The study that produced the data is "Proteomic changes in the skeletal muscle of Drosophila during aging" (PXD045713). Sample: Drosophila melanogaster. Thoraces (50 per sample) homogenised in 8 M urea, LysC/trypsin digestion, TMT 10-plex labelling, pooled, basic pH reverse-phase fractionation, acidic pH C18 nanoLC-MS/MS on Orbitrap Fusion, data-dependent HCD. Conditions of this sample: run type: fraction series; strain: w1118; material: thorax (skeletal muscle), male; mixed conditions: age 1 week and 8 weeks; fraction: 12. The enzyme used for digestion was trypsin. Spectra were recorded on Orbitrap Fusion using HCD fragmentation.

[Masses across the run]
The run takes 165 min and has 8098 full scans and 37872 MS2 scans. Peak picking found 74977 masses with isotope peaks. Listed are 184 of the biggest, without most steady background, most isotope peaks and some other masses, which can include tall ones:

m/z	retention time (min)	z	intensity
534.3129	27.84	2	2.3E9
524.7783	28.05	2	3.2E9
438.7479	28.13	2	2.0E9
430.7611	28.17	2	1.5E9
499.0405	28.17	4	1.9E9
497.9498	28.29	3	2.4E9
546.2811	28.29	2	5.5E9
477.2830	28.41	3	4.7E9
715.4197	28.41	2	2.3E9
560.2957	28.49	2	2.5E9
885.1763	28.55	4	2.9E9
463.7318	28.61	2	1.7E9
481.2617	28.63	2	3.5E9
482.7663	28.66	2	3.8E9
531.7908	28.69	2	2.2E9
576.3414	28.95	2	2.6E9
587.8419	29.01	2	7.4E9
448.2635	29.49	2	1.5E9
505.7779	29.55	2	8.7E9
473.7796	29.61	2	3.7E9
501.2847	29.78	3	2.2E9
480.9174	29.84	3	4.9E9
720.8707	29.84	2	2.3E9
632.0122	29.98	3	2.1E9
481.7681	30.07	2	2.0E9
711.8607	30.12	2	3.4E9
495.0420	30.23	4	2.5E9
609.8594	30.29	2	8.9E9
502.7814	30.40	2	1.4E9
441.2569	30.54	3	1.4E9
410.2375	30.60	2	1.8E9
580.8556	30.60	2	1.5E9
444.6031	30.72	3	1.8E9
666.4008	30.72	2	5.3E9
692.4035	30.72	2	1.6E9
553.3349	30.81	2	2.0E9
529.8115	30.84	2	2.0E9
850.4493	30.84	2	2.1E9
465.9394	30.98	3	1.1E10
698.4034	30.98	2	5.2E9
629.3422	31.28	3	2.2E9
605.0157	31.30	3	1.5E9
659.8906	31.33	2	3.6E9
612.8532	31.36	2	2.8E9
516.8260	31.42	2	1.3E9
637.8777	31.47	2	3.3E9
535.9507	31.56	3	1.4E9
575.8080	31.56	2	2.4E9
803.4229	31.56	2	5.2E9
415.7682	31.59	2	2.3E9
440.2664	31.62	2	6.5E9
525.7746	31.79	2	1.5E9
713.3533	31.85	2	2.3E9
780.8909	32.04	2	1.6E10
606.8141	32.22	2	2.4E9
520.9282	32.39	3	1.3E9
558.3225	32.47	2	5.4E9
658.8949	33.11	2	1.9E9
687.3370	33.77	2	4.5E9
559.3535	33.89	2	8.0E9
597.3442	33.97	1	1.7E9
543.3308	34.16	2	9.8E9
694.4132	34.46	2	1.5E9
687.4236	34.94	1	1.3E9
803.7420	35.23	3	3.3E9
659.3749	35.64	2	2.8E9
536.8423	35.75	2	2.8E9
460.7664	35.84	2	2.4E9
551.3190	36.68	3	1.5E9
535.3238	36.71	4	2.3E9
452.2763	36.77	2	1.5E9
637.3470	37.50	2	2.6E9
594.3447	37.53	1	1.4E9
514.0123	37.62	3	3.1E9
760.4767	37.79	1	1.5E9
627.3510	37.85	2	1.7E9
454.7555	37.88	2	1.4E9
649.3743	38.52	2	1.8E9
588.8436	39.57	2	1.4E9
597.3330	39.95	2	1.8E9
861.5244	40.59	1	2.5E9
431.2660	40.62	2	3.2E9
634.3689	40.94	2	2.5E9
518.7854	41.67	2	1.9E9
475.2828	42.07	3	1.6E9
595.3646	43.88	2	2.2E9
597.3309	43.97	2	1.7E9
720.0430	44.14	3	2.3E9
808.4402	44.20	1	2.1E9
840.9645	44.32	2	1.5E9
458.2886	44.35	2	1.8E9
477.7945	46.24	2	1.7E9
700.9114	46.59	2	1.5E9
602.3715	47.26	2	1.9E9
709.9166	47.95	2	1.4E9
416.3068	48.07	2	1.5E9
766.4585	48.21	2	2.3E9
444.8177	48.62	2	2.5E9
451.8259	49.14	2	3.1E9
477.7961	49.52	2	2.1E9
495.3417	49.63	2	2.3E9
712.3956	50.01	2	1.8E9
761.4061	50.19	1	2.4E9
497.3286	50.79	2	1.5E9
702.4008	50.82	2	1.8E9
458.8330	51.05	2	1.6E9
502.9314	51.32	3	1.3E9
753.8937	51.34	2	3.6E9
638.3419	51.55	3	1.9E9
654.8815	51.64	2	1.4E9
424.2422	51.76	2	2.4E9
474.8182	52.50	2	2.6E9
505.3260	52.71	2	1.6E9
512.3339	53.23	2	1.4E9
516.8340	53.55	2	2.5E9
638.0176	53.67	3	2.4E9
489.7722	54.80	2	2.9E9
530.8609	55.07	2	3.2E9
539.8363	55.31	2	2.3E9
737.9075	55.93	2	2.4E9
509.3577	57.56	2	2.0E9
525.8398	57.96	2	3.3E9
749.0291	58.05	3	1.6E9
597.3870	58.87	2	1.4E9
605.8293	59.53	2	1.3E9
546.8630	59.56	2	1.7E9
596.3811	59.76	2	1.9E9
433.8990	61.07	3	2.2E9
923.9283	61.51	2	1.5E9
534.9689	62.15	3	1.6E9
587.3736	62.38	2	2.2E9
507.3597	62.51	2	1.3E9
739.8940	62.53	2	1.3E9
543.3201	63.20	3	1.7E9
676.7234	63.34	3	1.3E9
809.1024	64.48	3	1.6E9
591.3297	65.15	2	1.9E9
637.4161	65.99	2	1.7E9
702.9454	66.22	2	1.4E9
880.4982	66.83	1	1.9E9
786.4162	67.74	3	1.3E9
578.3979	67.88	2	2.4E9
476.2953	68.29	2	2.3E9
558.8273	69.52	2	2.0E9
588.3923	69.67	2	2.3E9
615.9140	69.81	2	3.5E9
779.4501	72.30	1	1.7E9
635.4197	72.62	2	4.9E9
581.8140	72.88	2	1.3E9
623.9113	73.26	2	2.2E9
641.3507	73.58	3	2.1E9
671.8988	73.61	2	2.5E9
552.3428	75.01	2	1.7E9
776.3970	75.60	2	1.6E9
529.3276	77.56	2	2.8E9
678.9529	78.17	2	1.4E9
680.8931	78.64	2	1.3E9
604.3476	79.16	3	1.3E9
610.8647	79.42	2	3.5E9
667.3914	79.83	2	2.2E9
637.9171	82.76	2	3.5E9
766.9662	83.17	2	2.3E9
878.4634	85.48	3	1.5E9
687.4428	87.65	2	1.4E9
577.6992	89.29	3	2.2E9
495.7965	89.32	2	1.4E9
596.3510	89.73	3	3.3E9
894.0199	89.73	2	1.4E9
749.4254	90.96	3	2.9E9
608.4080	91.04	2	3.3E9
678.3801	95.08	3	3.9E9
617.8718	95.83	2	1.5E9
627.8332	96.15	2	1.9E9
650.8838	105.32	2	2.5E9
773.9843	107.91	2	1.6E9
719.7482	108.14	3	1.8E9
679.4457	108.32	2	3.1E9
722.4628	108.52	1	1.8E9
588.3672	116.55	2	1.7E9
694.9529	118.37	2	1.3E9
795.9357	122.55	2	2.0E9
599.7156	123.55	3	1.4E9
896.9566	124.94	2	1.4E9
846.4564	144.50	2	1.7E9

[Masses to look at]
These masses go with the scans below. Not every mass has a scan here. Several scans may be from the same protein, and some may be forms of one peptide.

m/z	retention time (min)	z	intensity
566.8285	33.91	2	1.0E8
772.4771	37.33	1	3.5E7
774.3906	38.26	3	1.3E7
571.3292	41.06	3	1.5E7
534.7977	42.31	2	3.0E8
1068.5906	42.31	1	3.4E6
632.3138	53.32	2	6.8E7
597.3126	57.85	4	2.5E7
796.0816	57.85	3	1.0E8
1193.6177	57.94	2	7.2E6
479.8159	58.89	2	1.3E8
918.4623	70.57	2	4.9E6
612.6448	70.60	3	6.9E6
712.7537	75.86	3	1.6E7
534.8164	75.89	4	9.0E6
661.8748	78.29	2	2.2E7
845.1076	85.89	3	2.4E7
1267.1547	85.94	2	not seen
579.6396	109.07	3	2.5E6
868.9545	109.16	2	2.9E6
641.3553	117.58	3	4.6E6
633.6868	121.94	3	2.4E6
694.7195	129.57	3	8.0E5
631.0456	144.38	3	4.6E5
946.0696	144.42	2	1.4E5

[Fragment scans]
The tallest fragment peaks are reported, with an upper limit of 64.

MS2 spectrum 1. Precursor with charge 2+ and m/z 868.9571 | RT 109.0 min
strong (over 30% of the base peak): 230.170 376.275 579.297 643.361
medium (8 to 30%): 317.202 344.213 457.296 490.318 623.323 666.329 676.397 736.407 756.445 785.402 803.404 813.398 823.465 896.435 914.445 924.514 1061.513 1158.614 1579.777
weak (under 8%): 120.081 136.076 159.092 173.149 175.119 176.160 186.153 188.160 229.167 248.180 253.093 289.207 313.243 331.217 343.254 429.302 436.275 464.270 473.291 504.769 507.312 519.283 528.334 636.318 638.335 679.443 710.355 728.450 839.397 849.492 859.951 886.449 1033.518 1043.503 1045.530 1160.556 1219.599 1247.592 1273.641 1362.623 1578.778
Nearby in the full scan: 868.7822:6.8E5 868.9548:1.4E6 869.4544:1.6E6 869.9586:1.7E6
What it could be:
1. [+229.1629]-SFDSFTFWNK[+229.1629]: confident, 99%
Peaks accounted for: 230.170: tag ion; 579.297: b3; 376.275: y1; 490.318: y2; 676.397: y3; 914.445: b6; 666.329: b4; 317.202: b1; 813.398: b5; 785.402: a5; 1061.513: b7; 823.465: y4; 1158.614: y7; 896.435: b6-H2O; 924.514: y5; 289.207: a1; 464.270: b2; 120.081: immonium F; 1033.518: a7; 1043.503: b7-H2O; 159.092: immonium W; 436.275: a2; 886.449: a6; 1247.592: b8; 1219.599: a8; 859.951: parent-H2O^2; 1273.641: y8; 473.291: y2-NH3; 638.335: a4

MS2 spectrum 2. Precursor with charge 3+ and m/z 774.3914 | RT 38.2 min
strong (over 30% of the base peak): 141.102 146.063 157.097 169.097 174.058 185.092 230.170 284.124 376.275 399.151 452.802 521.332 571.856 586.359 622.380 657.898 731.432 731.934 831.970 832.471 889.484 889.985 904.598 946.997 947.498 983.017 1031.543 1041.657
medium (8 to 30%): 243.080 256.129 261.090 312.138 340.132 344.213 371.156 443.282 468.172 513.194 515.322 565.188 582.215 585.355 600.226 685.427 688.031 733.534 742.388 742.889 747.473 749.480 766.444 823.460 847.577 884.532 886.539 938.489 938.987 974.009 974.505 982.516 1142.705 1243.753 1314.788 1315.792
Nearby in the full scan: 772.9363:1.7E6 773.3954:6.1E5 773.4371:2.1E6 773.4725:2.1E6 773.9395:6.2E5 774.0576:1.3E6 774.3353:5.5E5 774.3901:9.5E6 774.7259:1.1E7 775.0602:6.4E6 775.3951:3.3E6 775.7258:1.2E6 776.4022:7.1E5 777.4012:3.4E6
What it could be:
1. [+42.0106]-MSPADDNSFATTHGNK[+229.1629]K[+229.1629]: confident, 99%
Peaks accounted for: 657.898: y8^2; 904.598: y4; 230.170: tag ion; 622.380: y7^2; 521.332: y5^2; 731.934: y9^2 iso1; 399.151: internal PADD; 284.124: internal PAD; 571.856: y6^2; 452.802: y4^2; 832.471: y11^2 iso1; 947.498: y13^2 iso1; 731.432: y9^2; 889.985: y12^2 iso1; 174.058: b1; 141.102: internal PA-CO; 1041.657: y5; 376.275: y1; 831.970: y11^2; 185.092: internal SP; 146.063: a1; 169.097: internal PA; 889.484: y12^2; 157.097: internal SP-CO; 946.997: y13^2; 982.516: y14^2; 1142.705: y6; 256.129: internal SPA; 340.132: b3-H2O; 938.987: y13-NH3^2 iso1; 371.156: internal SPAD; 847.577: y3; 974.505: y14-NH3^2 iso1; 1243.753: y7; 733.534: y2; 243.080: b2-H2O; 513.194: internal PADDN; 938.489: y13-NH3^2; 823.460: y11-NH3^2; 600.226: internal PADDNS; 974.009: y14-NH3^2; 261.090: b2; 1315.792: y8 iso1; 1314.788: y8

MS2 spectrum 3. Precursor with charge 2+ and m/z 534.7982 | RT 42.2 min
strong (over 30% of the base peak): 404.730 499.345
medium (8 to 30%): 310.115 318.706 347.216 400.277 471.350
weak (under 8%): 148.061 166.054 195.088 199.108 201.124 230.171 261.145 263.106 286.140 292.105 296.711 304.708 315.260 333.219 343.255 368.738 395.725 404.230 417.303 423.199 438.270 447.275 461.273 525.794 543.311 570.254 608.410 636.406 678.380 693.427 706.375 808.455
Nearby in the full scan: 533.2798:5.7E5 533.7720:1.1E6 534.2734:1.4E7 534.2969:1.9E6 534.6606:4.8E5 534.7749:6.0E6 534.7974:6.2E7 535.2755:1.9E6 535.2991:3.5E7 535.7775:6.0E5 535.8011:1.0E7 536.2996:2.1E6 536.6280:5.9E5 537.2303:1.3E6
What it could be:
1. [+229.1629]-LGVHGDLE: confident, 99%
Peaks accounted for: 404.730: b6^2; 499.345: b3; 318.706: b4^2; 400.277: b2; 471.350: a3; 347.216: b5^2; 310.115: internal HGD; 808.455: b6; 636.406: b4; 261.145: y2; 395.725: b6-H2O^2; 608.410: a4; 230.171: tag ion; 461.273: b7^2; 148.061: y1; 343.255: b1; 195.088: internal HG; 570.254: y5; 525.794: parent-H2O^2; 315.260: a1; 423.199: internal HGDL; 286.140: internal GDL; 693.427: b5

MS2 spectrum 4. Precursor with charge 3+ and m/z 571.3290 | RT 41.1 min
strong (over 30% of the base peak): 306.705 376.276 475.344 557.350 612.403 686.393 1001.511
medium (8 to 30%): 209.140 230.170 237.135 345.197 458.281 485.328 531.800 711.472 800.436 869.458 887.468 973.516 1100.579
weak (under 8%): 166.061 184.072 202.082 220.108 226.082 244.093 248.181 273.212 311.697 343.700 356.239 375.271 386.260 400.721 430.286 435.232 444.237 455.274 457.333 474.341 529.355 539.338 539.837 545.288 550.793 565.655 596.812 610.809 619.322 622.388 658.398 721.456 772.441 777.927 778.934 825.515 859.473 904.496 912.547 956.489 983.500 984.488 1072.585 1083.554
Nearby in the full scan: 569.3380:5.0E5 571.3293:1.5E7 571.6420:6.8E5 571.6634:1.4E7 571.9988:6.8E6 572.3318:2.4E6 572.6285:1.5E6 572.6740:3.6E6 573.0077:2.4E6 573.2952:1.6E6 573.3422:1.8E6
What it could be:
1. [+229.1629]-DLVENSNVHVK[+229.1629]: confident, 99%
Peaks accounted for: 475.344: y2; 376.276: y1; 612.403: y3; 557.350: b3; 686.393: b4; 1001.511: b7; 306.705: y3^2; 458.281: b2; 800.436: b5; 230.170: tag ion; 887.468: b6; 1100.579: b8; 345.197: b1; 209.140: internal VH-CO; 237.135: internal VH; 869.458: b6-H2O; 973.516: a7; 711.472: y4; 983.500: b7-H2O; 565.655: parent-NH3^3; 984.488: b7-NH3; 430.286: a2; 529.355: a3; 1072.585: a8; 202.082: internal NS; 619.322: b9^2; 859.473: a6; 658.398: a4; 356.239: y4^2; 226.082: internal EN-H2O; 825.515: y5; 244.093: internal EN; 772.441: a5; 610.809: b9-NH3^2; 184.072: internal NS-H2O; 1083.554: b8-NH3; 457.333: y2-H2O; 539.338: b3-H2O; 912.547: y6

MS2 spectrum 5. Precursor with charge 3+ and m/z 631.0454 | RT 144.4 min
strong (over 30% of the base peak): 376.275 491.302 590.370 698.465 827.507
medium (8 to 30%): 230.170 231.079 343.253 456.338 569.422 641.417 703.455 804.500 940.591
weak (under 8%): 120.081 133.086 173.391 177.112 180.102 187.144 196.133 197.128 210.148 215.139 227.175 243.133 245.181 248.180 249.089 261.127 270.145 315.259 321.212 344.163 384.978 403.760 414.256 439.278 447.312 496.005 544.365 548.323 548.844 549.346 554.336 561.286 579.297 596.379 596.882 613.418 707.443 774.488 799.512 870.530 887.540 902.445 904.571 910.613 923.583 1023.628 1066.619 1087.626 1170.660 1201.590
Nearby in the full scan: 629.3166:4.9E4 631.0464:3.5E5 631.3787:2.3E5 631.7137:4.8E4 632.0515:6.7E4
What it could be:
1. [+229.1629]-LLLEELM[+15.9949]TIVDK[+229.1629]: confident, 99%
Peaks accounted for: 590.370: y3; 827.507: b5; 376.275: y1; 491.302: y2; 698.465: b4; 230.170: tag ion; 940.591: b6; 456.338: b2; 569.422: b3; 703.455: y4; 231.079: internal M[+15.9949]T-H2O; 804.500: y5; 343.253: b1; 187.144: internal TI-CO; 799.512: a5; 315.259: a1; 1170.660: b8-H2O; 197.128: internal TI-H2O; 249.089: internal M[+15.9949]T; 215.139: internal TI; 227.175: internal LL; 243.133: internal LE; 1087.626: b7; 1023.628: b7-CH4SO; 887.540: y6-CH4SO; 261.127: internal LM[+15.9949]

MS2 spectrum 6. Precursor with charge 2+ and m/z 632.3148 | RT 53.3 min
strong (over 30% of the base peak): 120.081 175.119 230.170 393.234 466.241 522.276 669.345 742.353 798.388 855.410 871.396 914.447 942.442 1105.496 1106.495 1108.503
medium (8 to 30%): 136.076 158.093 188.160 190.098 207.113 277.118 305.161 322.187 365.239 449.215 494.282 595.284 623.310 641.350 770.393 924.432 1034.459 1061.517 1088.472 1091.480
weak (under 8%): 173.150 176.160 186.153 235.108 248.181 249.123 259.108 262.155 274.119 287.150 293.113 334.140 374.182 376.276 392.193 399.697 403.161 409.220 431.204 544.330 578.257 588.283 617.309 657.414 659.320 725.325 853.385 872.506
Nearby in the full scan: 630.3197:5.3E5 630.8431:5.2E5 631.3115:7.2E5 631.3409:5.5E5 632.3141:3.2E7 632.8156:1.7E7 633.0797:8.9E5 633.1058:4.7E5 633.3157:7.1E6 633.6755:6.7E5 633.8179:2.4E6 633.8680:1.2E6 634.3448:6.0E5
What it could be:
1. [+229.1629]-YEFEGSFR: confident, 99%
Peaks accounted for: 230.170: tag ion; 175.119: y1; 466.241: y4; 522.276: b2; 120.081: immonium F; 855.410: b5; 942.442: b6; 798.388: b4; 669.345: b3; 742.353: y6; 871.396: y7; 914.447: a6; 393.234: b1; 305.161: y2-NH3; 158.093: y1-NH3; 924.432: b6-H2O; 365.239: a1; 770.393: a4; 494.282: a2; 207.113: internal SF-CO; 641.350: a3; 623.310: parent-H2O^2; 449.215: y4-NH3; 322.187: y2; 595.284: y5; 136.076: immonium Y; 277.118: internal EF; 392.193: y3-NH3; 235.108: internal SF; 853.385: y7-H2O; 249.123: internal EF-CO; 725.325: y6-NH3; 578.257: y5-NH3; 409.220: y3; 259.108: internal EF-H2O; 334.140: internal FEG

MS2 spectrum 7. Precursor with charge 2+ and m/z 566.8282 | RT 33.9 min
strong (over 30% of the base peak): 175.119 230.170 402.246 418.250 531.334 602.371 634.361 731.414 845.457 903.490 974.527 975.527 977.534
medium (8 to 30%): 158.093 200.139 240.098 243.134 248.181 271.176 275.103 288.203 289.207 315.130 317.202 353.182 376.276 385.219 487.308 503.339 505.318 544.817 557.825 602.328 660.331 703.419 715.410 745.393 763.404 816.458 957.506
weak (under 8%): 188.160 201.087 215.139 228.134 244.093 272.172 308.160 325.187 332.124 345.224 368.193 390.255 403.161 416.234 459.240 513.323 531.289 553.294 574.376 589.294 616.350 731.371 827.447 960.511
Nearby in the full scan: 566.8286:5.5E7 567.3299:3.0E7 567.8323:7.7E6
What it could be:
1. [+229.1629]-STIAENIR: confident, 99%
Peaks accounted for: 731.414: b5; 845.457: b6; 175.119: y1; 602.371: b4; 230.170: tag ion; 531.334: b3; 402.246: y3; 418.250: b2; 816.458: y7; 317.202: b1; 602.328: y5; 385.219: y3-NH3; 715.410: y6; 503.339: a3; 158.093: y1-NH3; 703.419: a5; 557.825: parent-H2O^2; 271.176: y2-NH3; 289.207: a1; 288.203: y2; 200.139: internal NI-CO; 315.130: internal AEN; 201.087: internal AE; 390.255: a2; 215.139: internal TI; 531.289: y4; 228.134: internal NI; 244.093: internal EN; 574.376: a4; 827.447: b6-H2O; 513.323: b3-H2O

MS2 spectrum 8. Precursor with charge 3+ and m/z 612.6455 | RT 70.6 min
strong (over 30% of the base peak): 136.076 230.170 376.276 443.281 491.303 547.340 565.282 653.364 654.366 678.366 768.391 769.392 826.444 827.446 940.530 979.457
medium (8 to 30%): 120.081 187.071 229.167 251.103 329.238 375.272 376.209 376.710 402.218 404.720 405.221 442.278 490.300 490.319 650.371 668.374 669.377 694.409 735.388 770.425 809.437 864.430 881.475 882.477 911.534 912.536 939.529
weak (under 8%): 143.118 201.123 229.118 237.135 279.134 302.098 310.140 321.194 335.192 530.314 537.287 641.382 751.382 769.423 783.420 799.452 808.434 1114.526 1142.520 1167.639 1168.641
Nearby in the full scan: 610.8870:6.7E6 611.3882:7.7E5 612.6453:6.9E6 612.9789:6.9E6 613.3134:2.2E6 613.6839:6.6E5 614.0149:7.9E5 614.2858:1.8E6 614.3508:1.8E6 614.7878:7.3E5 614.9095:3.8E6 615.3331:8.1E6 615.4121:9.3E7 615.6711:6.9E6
What it could be:
1. [+229.1629]-GDYIGEDYFGNK[+229.1629]: confident, 99%
Peaks accounted for: 979.457: b7; 547.340: y3; 376.276: y1; 136.076: immonium Y; 230.170: tag ion; 565.282: b3; 678.366: b4; 120.081: immonium F; 694.409: y4; 402.218: b2; 735.388: b5; 490.319: y2; 650.371: a4; 864.430: b6; 302.098: internal GED; 1142.520: b8; 530.314: y3-NH3; 537.287: a3; 1114.526: a8

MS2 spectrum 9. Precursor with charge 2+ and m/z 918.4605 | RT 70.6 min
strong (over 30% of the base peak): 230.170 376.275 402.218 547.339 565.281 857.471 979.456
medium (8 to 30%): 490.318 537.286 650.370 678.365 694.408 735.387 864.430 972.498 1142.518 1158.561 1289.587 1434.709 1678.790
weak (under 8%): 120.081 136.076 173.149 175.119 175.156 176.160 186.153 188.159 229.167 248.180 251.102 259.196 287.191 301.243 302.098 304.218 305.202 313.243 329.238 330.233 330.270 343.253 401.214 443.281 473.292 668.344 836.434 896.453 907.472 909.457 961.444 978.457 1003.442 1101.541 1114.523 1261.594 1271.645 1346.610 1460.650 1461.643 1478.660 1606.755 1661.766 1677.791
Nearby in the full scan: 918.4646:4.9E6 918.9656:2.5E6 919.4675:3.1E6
Same neutral mass as scan 8, in a different charge state and at about the same time. Recurring here: that scan's b5, b6, b7, b8, y1, y2, y3 and y4.
What it could be:
1. [+229.1629]-GDYIGEDYFGNK[+229.1629]: confident, 99%
Peaks accounted for: 230.170: tag ion; 402.218: b2; 979.456: b7; 565.281: b3; 857.471: y5; 376.275: y1; 547.339: y3; 678.365: b4; 1158.561: y8; 694.408: y4; 650.370: a4; 537.286: a3; 1142.518: b8; 864.430: b6; 490.318: y2; 972.498: y6; 735.387: b5; 1434.709: y10; 1289.587: b9; 287.191: b1; 1114.523: a8; 836.434: a6; 1271.645: y9; 1461.643: b11 iso1; 1460.650: b11; 1261.594: a9; 909.457: parent-H2O^2; 1346.610: b10; 1101.541: y7; 136.076: immonium Y; 473.292: y2-NH3; 259.196: a1; 961.444: b7-H2O; 302.098: internal GED; 120.081: immonium F

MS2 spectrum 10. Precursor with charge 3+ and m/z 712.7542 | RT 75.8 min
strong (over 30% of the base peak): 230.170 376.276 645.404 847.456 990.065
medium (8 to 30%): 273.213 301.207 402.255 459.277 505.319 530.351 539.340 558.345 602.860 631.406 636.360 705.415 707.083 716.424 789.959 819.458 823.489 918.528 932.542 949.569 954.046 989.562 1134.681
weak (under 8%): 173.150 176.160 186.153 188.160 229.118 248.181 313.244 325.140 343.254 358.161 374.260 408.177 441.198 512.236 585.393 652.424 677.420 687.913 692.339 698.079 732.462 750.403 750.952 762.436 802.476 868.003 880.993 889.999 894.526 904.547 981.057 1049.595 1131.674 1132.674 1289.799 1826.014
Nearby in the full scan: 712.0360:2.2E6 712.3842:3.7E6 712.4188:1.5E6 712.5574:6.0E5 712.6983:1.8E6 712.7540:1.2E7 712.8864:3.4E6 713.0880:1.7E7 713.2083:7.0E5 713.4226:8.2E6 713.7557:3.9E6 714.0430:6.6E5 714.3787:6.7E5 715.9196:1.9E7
What it could be:
1. [+229.1629]-ATGVFGGLK[+229.1629]PNMEK[+229.1629]: confident, 99%
Peaks accounted for: 230.170: tag ion; 847.456: y5; 645.404: b9^2; 376.276: y1; 558.345: b4; 301.207: b1; 459.277: b3; 819.458: b7; 932.542: b8; 530.351: a4; 273.213: a1; 705.415: b5; 918.528: y13^2; 789.959: y10^2; 402.255: b2; 505.319: y2; 636.360: y3; 602.860: y6^2; 707.083: parent-NH3^3; 716.424: y9^2; 868.003: y12^2; 762.436: b6; 750.952: b11^2; 750.403: y4; 880.993: b13^2; 904.547: a8; 687.913: y8^2; 585.393: internal GGLK[+229.1629]; 374.260: a2; 1289.799: b9; 677.420: a5

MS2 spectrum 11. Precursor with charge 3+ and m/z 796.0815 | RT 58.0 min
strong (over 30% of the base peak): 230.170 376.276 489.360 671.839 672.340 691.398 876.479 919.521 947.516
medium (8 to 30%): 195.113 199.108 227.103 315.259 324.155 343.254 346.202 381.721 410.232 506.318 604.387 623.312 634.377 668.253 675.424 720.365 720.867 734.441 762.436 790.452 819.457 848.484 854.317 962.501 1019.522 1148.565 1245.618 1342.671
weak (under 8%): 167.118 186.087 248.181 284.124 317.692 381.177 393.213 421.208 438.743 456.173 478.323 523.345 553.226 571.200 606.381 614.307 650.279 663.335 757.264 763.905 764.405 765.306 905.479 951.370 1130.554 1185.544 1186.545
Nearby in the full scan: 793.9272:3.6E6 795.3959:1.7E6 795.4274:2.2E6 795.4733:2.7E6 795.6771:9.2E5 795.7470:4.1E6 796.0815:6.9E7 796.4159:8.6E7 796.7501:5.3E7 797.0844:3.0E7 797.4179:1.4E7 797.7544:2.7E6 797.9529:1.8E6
What it could be:
1. [+229.1629]-LYQGAGGAPPPEGGDDADLK[+229.1629]: confident, 99%
Peaks accounted for: 876.479: b7; 672.340: y11^2 iso1; 947.516: b8; 671.839: y11^2; 489.360: y2; 919.521: a8; 691.398: b4; 376.276: y1; 230.170: tag ion; 675.424: y4; 1245.618: y10; 343.254: b1; 634.377: b3; 506.318: b2; 1019.522: y8; 623.312: y10^2; 819.457: b6; 604.387: y3; 790.452: y5; 720.867: y12^2 iso1; 762.436: b5; 720.365: y12^2; 195.113: internal PP; 227.103: internal PE; 315.259: a1; 1342.671: y11; 848.484: a7; 734.441: a5; 199.108: internal PE-CO; 1148.565: y9; 324.155: internal PPE; 962.501: y7; 553.226: internal PPEGGD; 421.208: internal PPPE; 167.118: internal PP-CO; 456.173: internal PEGGD; 571.200: internal PEGGDD; 606.381: a3; 905.479: y6; 478.323: a2; 284.124: internal PEG; 1130.554: y9-H2O; 614.307: y10-H2O^2; 186.087: internal QG; 381.177: internal PPEG

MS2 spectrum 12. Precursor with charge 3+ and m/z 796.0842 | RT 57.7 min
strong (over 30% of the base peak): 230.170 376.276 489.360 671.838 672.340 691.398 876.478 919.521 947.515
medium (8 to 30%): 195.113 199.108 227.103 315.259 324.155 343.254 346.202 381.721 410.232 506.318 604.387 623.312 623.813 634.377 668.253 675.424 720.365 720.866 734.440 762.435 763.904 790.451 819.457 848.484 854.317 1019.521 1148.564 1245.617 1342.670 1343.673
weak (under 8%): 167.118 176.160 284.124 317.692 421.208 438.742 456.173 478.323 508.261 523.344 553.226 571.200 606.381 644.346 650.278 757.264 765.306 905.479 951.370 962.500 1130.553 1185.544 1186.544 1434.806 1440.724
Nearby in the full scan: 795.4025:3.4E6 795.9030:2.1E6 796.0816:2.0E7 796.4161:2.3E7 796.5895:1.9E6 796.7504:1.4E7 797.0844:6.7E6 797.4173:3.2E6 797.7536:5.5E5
The same precursor as scan 11 and at about the same time. Shared peaks include scan 11's y7, y8, y9, y10, y10^2, y11, y11^2 and y12^2.
What it could be:
1. [+229.1629]-LYQGAGGAPPPEGGDDADLK[+229.1629]: confident, 99%
Peaks accounted for: 876.478: b7; 672.340: y11^2 iso1; 947.515: b8; 671.838: y11^2; 489.360: y2; 919.521: a8; 230.170: tag ion; 691.398: b4; 376.276: y1; 675.424: y4; 1245.617: y10; 1019.521: y8; 343.254: b1; 634.377: b3; 720.866: y12^2 iso1; 506.318: b2; 623.813: y10^2 iso1; 819.457: b6; 623.312: y10^2; 604.387: y3; 790.451: y5; 720.365: y12^2; 762.435: b5; 1343.673: y11 iso1; 195.113: internal PP; 315.259: a1; 1342.670: y11; 848.484: a7; 1148.564: y9; 227.103: internal PE; 199.108: internal PE-CO; 734.440: a5; 324.155: internal PPE; 553.226: internal PPEGGD; 962.500: y7; 421.208: internal PPPE; 167.118: internal PP-CO; 456.173: internal PEGGD; 905.479: y6; 606.381: a3; 571.200: internal PEGGDD; 478.323: a2; 1130.553: y9-H2O; 284.124: internal PEG

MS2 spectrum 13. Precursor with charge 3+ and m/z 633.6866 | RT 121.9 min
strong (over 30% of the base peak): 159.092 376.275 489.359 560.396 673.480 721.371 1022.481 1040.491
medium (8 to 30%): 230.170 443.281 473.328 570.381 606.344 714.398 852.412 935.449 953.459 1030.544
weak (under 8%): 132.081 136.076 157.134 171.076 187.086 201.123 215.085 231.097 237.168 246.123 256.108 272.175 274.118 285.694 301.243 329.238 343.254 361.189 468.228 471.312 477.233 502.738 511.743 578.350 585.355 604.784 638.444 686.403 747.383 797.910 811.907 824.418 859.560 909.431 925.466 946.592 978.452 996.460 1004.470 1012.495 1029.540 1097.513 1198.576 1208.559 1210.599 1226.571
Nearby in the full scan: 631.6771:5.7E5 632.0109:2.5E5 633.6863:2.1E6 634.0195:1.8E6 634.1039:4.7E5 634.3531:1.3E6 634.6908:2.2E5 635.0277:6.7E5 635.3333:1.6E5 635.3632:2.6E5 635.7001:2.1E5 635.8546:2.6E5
What it could be:
1. [+229.1629]-VNYDMTSWLALK[+229.1629]: confident, 99%
Peaks accounted for: 560.396: y3; 159.092: immonium W; 376.275: y1; 721.371: b4; 489.359: y2; 1022.481: b7-H2O; 1040.491: b7; 673.480: y4; 852.412: b5; 230.170: tag ion; 953.459: b6; 606.344: b3; 443.281: b2; 935.449: b6-H2O; 1012.495: a7; 329.238: b1; 925.466: a6; 274.118: internal SW; 859.560: y5; 1198.576: a8; 1208.559: b8-H2O; 246.123: internal SW-CO; 578.350: a3; 1226.571: b8; 301.243: a1; 136.076: immonium Y; 946.592: y6; 256.108: internal SW-H2O; 824.418: a5

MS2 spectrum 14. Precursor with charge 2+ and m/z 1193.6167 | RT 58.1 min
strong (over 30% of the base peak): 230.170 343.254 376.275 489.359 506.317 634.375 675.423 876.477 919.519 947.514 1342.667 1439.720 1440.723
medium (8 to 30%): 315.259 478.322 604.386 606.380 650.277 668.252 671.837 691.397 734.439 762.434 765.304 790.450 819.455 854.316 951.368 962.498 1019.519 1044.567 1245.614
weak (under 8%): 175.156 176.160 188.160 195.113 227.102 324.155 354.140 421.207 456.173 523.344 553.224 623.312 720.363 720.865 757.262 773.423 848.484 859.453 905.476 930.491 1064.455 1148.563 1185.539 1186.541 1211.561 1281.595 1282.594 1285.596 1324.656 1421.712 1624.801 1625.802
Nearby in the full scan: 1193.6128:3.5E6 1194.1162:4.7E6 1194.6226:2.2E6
The same neutral mass as scan 11, in a different charge state and at about the same time. Recurring here: that scan's y7, y8, y9, y10, y10^2, y11, y11^2 and y12^2.
What it could be:
1. [+229.1629]-LYQGAGGAPPPEGGDDADLK[+229.1629]: confident, 99%
Peaks accounted for: 230.170: tag ion; 489.359: y2; 876.477: b7; 947.514: b8; 343.254: b1; 919.519: a8; 1440.723: y12 iso1; 1439.720: y12; 506.317: b2; 675.423: y4; 376.275: y1; 1342.667: y11; 634.375: b3; 691.397: b4; 315.259: a1; 1245.614: y10; 1019.519: y8; 762.434: b5; 819.455: b6; 790.450: y5; 734.439: a5; 671.837: y11^2; 604.386: y3; 478.322: a2; 606.380: a3; 962.498: y7; 1044.567: b9; 848.484: a7; 553.224: internal PPEGGD; 720.865: y12^2 iso1; 421.207: internal PPPE; 1324.656: y11-H2O; 720.363: y12^2; 1421.712: y12-H2O; 195.113: internal PP; 1148.563: y9; 623.312: y10^2; 227.102: internal PE; 324.155: internal PPE; 1625.802: y15 iso1; 905.476: y6; 456.173: internal PEGGD; 930.491: b8-NH3; 1624.801: y15; 859.453: b7-NH3; 773.423: y5-NH3

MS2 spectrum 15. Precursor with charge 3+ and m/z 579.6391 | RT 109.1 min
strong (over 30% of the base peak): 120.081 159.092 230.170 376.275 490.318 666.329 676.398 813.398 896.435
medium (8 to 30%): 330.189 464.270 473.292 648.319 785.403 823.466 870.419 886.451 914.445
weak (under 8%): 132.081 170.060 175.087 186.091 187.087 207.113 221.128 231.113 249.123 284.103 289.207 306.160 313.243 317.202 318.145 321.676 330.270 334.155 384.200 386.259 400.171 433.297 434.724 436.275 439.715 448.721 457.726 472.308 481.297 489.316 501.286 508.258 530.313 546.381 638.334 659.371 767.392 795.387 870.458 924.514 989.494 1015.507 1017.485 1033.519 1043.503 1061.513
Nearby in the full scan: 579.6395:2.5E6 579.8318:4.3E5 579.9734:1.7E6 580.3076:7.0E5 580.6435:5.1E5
Same neutral mass as scan 1, at another charge and at about the same time. Shared peaks include scan 1's b5, b6, b7, y1, y2, y3, y4 and y5.
What it could be:
1. [+229.1629]-SFDSFTFWNK[+229.1629]: confident, 99%
Peaks accounted for: 490.318: y2; 120.081: immonium F; 666.329: b4; 676.398: y3; 159.092: immonium W; 896.435: b6-H2O; 376.275: y1; 813.398: b5; 230.170: tag ion; 914.445: b6; 785.403: a5; 473.292: y2-NH3; 823.466: y4; 648.319: b4-H2O; 330.189: y3-NH3^2; 886.451: a6; 464.270: b2; 221.128: internal FT-CO; 1061.513: b7; 1033.519: a7; 317.202: b1; 659.371: y3-NH3; 1043.503: b7-H2O; 795.387: b5-H2O; 638.334: a4; 306.160: internal FW-CO; 231.113: internal FT-H2O; 924.514: y5; 334.155: internal FW; 436.275: a2; 472.308: y2-H2O; 249.123: internal FT; 289.207: a1

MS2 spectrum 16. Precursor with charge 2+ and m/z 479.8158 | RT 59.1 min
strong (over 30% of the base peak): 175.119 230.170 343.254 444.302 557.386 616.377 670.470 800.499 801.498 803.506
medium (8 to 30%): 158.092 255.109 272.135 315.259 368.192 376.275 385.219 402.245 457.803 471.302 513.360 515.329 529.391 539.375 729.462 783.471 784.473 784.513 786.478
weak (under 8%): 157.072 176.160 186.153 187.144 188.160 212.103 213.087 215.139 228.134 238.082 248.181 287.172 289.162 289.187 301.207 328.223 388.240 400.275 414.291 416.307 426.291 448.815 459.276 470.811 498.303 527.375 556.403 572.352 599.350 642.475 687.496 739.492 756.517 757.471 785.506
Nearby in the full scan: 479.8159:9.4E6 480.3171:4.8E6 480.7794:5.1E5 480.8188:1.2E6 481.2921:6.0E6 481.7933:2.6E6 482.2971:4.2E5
What it could be:
1. [+229.1629]-LTIGGLR: doubtful, 15%
2. [+229.1629]-LTLGGIR: doubtful, 15%
3. something else: leaning, 70%
Leucine and isoleucine cannot be told apart here.
Peaks accounted for, taking the likeliest candidate: 557.386: b3; 175.119: y1; 230.170: tag ion; 444.302: b2; 616.377: y6; 343.254: b1; 471.302: parent-NH3^2; 315.259: a1; 529.391: a3; 784.513: b6; 158.092: y1-NH3; 385.219: y4-NH3; 539.375: b3-H2O; 515.329: y5; 402.245: y4; 470.811: parent-H2O^2; 426.291: b2-H2O; 215.139: internal TI; 187.144: internal TI-CO; 228.134: internal IGG; 416.307: a2; 756.517: a6; 599.350: y6-NH3; 498.303: y5-NH3

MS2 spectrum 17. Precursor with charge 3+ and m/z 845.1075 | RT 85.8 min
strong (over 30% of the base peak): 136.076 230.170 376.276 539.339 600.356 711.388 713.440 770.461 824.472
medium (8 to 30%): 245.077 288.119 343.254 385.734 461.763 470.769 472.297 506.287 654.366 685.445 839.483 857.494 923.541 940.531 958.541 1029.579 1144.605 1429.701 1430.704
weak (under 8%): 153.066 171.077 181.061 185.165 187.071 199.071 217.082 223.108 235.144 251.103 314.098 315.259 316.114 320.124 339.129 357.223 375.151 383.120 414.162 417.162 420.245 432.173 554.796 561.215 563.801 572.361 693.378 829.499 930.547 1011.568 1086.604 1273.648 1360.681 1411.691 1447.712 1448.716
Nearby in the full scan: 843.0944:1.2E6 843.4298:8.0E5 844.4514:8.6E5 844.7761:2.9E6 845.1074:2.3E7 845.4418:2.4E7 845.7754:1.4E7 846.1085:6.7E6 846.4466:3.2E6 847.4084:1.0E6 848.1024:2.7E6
What it could be:
1. [+229.1629]-IEQIGSTADESSYVIGDYK[+229.1629]: confident, 99%
Peaks accounted for: 711.388: y4; 539.339: y2; 824.472: y5; 600.356: b3; 713.440: b4; 136.076: immonium Y; 770.461: b5; 376.276: y1; 230.170: tag ion; 857.494: b6; 654.366: y3; 1144.605: b9; 1029.579: b8; 923.541: y6; 958.541: b7; 1430.704: b12-H2O iso1; 1429.701: b12-H2O; 245.077: internal DE; 472.297: b2; 940.531: b7-H2O; 288.119: internal TAD; 839.483: b6-H2O; 343.254: b1; 685.445: a4; 1273.648: b10; 1011.568: b8-H2O; 217.082: internal ES; 572.361: a3; 251.103: internal SY; 187.071: internal AD; 223.108: internal SY-CO; 316.114: internal ADE; 1086.604: y7; 829.499: a6; 375.151: internal STAD; 1448.716: b12 iso1; 315.259: a1; 1447.712: b12; 1360.681: b11; 199.071: internal ES-H2O; 417.162: internal TADE; 693.378: y4-H2O; 930.547: a7

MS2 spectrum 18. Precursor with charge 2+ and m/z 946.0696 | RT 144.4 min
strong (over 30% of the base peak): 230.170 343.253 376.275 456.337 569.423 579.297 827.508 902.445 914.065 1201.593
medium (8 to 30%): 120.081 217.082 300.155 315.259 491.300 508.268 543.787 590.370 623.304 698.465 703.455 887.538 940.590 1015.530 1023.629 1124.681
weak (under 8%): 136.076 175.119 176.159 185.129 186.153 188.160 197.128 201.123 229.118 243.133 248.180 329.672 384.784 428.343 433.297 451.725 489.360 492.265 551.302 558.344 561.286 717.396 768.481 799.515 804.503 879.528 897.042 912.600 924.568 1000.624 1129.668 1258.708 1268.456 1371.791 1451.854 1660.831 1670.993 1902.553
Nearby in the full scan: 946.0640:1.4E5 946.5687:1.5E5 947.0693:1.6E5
The same neutral mass as scan 5, in a different charge state and at about the same time. Recurring here: scan 5's b4, b5, b6, y1, y2, y3, y4 and y5.
What it could be:
1. [+229.1629]-LLLEELM[+15.9949]TIVDK[+229.1629]: confident, 99%
Peaks accounted for: 230.170: tag ion; 376.275: y1; 914.065: parent-CH4SO^2; 456.337: b2; 569.423: b3; 827.508: b5; 343.253: b1; 491.300: y2; 940.590: b6; 698.465: b4; 590.370: y3; 315.259: a1; 1023.629: b7-CH4SO; 703.455: y4; 887.538: y6-CH4SO; 1124.681: b8-CH4SO; 804.503: y5; 799.515: a5; 1129.668: y8-CH4SO; 1371.791: y10-CH4SO; 428.343: a2; 1258.708: y9-CH4SO; 1451.854: b11-CH4SO; 912.600: a6; 1000.624: y7-CH4SO

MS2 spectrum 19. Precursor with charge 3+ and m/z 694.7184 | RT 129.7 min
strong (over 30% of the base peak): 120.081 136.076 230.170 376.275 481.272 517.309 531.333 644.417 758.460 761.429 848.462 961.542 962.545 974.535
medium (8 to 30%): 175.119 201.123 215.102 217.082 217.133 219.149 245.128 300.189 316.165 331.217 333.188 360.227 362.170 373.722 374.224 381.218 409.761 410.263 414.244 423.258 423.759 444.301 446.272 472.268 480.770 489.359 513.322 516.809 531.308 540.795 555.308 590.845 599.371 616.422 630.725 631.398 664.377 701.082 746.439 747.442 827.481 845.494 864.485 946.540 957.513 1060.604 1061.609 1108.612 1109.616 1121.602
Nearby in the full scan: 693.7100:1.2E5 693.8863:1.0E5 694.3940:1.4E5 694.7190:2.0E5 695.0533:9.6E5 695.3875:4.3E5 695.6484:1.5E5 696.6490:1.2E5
What it could be:
1. [+229.1629]-TLSLNSEFLSPFALSAR: confident, 99%
Peaks accounted for: 120.081: immonium F; 761.429: y7; 974.535: b7; 848.462: y8; 481.272: y9^2; 531.333: b3; 644.417: b4; 517.309: y5; 962.545: y9 iso1; 961.542: y9; 758.460: b5; 230.170: tag ion; 664.377: y6; 845.494: b6; 1121.602: b8; 827.481: b6-H2O; 444.301: b2; 1109.616: y10 iso1; 175.119: y1; 217.133: internal PF-CO; 316.165: internal PFA; 1108.612: y10; 513.322: b3-H2O; 245.128: internal PF; 946.540: a7; 333.188: y3; 446.272: y4; 472.268: y9-H2O^2; 331.217: b1; 217.082: internal SE; 616.422: a4; 957.513: b7-NH3; 201.123: internal LS; 381.218: y7^2

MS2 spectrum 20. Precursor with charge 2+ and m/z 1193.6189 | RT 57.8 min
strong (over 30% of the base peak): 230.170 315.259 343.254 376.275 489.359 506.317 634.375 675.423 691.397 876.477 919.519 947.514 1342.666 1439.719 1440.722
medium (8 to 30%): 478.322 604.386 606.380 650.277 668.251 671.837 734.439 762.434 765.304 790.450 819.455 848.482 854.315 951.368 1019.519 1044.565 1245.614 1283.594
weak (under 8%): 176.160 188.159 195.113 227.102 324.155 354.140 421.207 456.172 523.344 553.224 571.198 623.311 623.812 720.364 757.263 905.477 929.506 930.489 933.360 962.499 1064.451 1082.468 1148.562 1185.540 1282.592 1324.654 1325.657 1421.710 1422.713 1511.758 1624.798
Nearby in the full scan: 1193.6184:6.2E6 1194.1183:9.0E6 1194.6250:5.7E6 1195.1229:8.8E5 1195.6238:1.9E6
Same neutral mass as scan 11, in a different charge state and at about the same time. The peaks in common include scan 11's y7, y8, y9, y10, y10^2, y11, y11^2 and y12^2.
What it could be:
1. [+229.1629]-LYQGAGGAPPPEGGDDADLK[+229.1629]: confident, 99%
Peaks accounted for: 876.477: b7; 947.514: b8; 230.170: tag ion; 489.359: y2; 343.254: b1; 919.519: a8; 1440.722: y12 iso1; 506.317: b2; 376.275: y1; 1439.719: y12; 675.423: y4; 634.375: b3; 1342.666: y11; 691.397: b4; 315.259: a1; 1245.614: y10; 819.455: b6; 790.450: y5; 762.434: b5; 1019.519: y8; 671.837: y11^2; 734.439: a5; 606.380: a3; 604.386: y3; 478.322: a2; 848.482: a7; 1044.565: b9; 962.499: y7; 421.207: internal PPPE; 720.364: y12^2; 553.224: internal PPEGGD; 195.113: internal PP; 1148.562: y9; 905.477: y6; 623.812: y10^2 iso1; 1422.713: y12-H2O iso1; 623.311: y10^2; 324.155: internal PPE; 1325.657: y11-H2O iso1; 1421.710: y12-H2O; 456.172: internal PEGGD; 1324.654: y11-H2O; 930.489: b8-NH3; 227.102: internal PE; 571.198: internal PEGGDD; 1624.798: y15; 929.506: b8-H2O

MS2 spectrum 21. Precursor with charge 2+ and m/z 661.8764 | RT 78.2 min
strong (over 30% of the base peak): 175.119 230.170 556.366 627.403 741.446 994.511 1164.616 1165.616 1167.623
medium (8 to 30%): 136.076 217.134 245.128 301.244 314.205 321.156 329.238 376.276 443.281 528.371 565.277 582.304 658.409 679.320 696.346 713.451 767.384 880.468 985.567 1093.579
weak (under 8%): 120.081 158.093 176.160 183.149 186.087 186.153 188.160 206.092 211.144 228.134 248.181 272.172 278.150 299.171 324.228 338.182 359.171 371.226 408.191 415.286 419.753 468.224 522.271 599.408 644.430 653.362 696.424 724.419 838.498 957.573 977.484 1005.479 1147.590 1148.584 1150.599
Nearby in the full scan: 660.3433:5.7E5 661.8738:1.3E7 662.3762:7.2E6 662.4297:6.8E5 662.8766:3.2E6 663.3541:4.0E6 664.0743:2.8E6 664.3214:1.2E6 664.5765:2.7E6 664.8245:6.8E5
What it could be:
1. [+229.1629]-VNLANPFYR: confident, 99%
Peaks accounted for: 741.446: b5; 230.170: tag ion; 994.511: y8; 627.403: b4; 175.119: y1; 556.366: b3; 443.281: b2; 565.277: y4-NH3; 301.244: a1; 329.238: b1; 582.304: y4; 321.156: y2-NH3; 767.384: y6; 136.076: immonium Y; 528.371: a3; 679.320: y5-NH3; 217.134: internal PF-CO; 985.567: b7; 880.468: y7; 245.128: internal PF; 713.451: a5; 696.346: y5; 653.362: parent-NH3^2; 158.093: y1-NH3; 957.573: a7; 338.182: y2; 977.484: y8-NH3; 408.191: internal PFY; 228.134: internal NL; 838.498: b6; 468.224: y3-NH3; 120.081: immonium F; 599.408: a4; 359.171: internal NPF; 299.171: internal NLA; 724.419: b5-NH3; 415.286: a2; 186.087: internal AN

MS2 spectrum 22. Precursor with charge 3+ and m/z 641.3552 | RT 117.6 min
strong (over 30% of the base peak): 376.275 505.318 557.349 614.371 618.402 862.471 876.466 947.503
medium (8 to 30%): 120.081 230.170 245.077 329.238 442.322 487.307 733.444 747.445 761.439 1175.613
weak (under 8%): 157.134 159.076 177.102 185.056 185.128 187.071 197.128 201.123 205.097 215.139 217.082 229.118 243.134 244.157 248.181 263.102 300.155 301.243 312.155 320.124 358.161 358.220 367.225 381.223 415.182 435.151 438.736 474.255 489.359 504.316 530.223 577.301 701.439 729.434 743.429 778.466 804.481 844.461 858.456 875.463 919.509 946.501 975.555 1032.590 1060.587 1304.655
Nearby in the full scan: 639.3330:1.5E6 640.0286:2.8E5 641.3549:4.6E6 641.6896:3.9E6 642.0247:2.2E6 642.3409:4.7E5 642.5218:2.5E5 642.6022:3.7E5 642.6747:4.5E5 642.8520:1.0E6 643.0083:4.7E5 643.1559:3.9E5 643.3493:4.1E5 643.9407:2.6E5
What it could be:
1. [+229.1629]-VIDGFDALDELEK[+229.1629]: confident, 99%
Peaks accounted for: 876.466: b6; 505.318: y2; 947.503: b7; 376.275: y1; 614.371: b4; 618.402: y3; 862.471: y5; 557.349: b3; 230.170: tag ion; 120.081: immonium F; 761.439: b5; 747.445: y4; 329.238: b1; 442.322: b2; 245.077: internal DE; 487.307: y2-H2O; 1175.613: b9; 733.444: a5; 729.434: y4-H2O; 229.118: internal ID; 1060.587: b8; 301.243: a1; 320.124: internal DGF; 217.082: internal DE-CO; 1304.655: b10; 263.102: internal FD; 300.155: internal DAL; 919.509: a7; 358.161: internal LDE; 743.429: b5-H2O; 215.139: internal EL-CO; 844.461: y5-H2O; 157.134: internal AL-CO; 975.555: y6; 435.151: internal DGFD; 185.128: internal AL; 201.123: internal ID-CO; 858.456: b6-H2O; 244.157: y2-H2O^2; 415.182: internal DALD; 187.071: internal DA; 1032.590: a8; 243.134: internal EL; 159.076: internal DA-CO; 205.097: internal GF; 177.102: internal GF-CO

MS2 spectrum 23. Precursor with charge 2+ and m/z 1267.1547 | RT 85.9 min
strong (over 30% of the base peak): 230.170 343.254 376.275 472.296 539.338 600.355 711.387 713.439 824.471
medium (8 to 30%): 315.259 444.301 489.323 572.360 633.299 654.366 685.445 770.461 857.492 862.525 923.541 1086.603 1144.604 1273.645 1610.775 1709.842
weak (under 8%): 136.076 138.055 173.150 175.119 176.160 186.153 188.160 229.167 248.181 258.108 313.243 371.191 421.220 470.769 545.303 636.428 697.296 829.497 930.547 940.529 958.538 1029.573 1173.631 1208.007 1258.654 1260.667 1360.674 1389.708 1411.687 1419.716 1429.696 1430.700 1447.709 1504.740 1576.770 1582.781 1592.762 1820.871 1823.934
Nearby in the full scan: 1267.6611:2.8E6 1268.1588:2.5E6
The same neutral mass as scan 17, at another charge and at about the same time. Recurring here: that scan's b12, y1, y2, y3, y4, y5, y6 and y7.
What it could be:
1. [+229.1629]-IEQIGSTADESSYVIGDYK[+229.1629]: confident, 99%
Peaks accounted for: 230.170: tag ion; 539.338: y2; 600.355: b3; 711.387: y4; 472.296: b2; 376.275: y1; 824.471: y5; 343.254: b1; 713.439: b4; 1144.604: b9; 315.259: a1; 770.461: b5; 572.360: a3; 923.541: y6; 857.492: b6; 685.445: a4; 1273.645: b10; 654.366: y3; 444.301: a2; 1086.603: y7; 1709.842: b14; 1610.775: b13; 1389.708: y10; 1173.631: y8; 958.538: b7; 940.529: b7-H2O; 136.076: immonium Y; 1447.709: b12; 1260.667: y9; 1582.781: a13; 1029.573: b8; 1360.674: b11; 930.547: a7; 1820.871: y15; 1592.762: b13-H2O; 829.497: a6; 1429.696: b12-H2O; 258.108: internal EQ; 1419.716: a12; 1504.740: y11; 371.191: internal EQI

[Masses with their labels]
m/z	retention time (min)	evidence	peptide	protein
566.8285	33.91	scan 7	[+229.1629]-STIAENIR	Nrx-IV
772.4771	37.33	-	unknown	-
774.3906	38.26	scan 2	[+42.0106]-MSPADDNSFATTHGNK[+229.1629]K[+229.1629]	GH08457p (Q9VUF9)
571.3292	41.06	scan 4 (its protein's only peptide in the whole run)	[+229.1629]-DLVENSNVHVK[+229.1629]	Spn2-RA (rests on one peptide)
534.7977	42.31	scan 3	[+229.1629]-LGVHGDLE	GH08457p (Q9VUF9)
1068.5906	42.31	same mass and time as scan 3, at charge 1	[+229.1629]-LGVHGDLE	GH08457p (Q9VUF9)
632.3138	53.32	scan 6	[+229.1629]-YEFEGSFR	Nrx-IV
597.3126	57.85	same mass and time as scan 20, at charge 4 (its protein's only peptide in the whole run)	[+229.1629]-LYQGAGGAPPPEGGDDADLK[+229.1629]	Hsc70-3 (rests on one peptide)
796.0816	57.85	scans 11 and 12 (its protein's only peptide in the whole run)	[+229.1629]-LYQGAGGAPPPEGGDDADLK[+229.1629]	Hsc70-3 (rests on one peptide)
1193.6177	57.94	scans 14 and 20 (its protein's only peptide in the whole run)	[+229.1629]-LYQGAGGAPPPEGGDDADLK[+229.1629]	Hsc70-3 (rests on one peptide)
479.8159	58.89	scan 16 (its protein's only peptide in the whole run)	[+229.1629]-LTIGGLR (only a guess)	sns, if the peptide is right (rests on one peptide)
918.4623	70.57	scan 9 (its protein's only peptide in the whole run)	[+229.1629]-GDYIGEDYFGNK[+229.1629]	LD39232p2 (M9NEW0) (rests on one peptide)
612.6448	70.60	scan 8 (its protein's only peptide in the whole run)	[+229.1629]-GDYIGEDYFGNK[+229.1629]	LD39232p2 (M9NEW0) (rests on one peptide)
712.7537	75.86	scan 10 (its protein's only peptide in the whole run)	[+229.1629]-ATGVFGGLK[+229.1629]PNMEK[+229.1629]	VGlut1 (rests on one peptide)
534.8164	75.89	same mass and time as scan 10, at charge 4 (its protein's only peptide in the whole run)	[+229.1629]-ATGVFGGLK[+229.1629]PNMEK[+229.1629]	VGlut1 (rests on one peptide)
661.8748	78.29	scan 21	[+229.1629]-VNLANPFYR	Uncharacterized protein, isoform G (A0A0B4KFY8)
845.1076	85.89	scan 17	[+229.1629]-IEQIGSTADESSYVIGDYK[+229.1629]	Ehbp1
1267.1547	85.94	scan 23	[+229.1629]-IEQIGSTADESSYVIGDYK[+229.1629]	Ehbp1
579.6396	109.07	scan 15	[+229.1629]-SFDSFTFWNK[+229.1629]	Uncharacterized protein, isoform G (A0A0B4KFY8)
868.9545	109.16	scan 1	[+229.1629]-SFDSFTFWNK[+229.1629]	Uncharacterized protein, isoform G (A0A0B4KFY8)
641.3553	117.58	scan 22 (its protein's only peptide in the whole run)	[+229.1629]-VIDGFDALDELEK[+229.1629]	Peptidyl-prolyl cis-trans isomerase (B6IDS9) (rests on one peptide)
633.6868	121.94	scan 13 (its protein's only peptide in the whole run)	[+229.1629]-VNYDMTSWLALK[+229.1629]	Uncharacterized protein, isoform D (A0A0B4KH77) (rests on one peptide)
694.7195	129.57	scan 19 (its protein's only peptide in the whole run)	[+229.1629]-TLSLNSEFLSPFALSAR	Protein phosphatase (Q9W0E2) (rests on one peptide)
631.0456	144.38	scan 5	[+229.1629]-LLLEELM[+15.9949]TIVDK[+229.1629]	Ehbp1
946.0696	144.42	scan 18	[+229.1629]-LLLEELM[+15.9949]TIVDK[+229.1629]	Ehbp1

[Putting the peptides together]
- Scans 1, 15 and 21: 2 peptides of Uncharacterized protein, isoform G (Dmel\CG9813, A0A0B4KFY8). These scans cover residues 435-444 and 551-559 of its 567 residues.
- Scans 2 and 3: 2 peptides of GH08457p (Dmel\CG9628, Q9VUF9). These scans cover residues 14-30 and 168-175 of its 175 residues.
- Scans 5, 17, 18 and 23: 2 peptides of Eps15 homology domain containing protein-binding protein 1, isoform F (Ehbp1, A4UZL3). These scans cover residues 569-587 and 1090-1101 of its 1141 residues.
- Scans 6 and 7: 2 peptides of Neurexin-4 (Nrx-IV, Q94887). These scans cover residues 1014-1029 of its 1284 residues.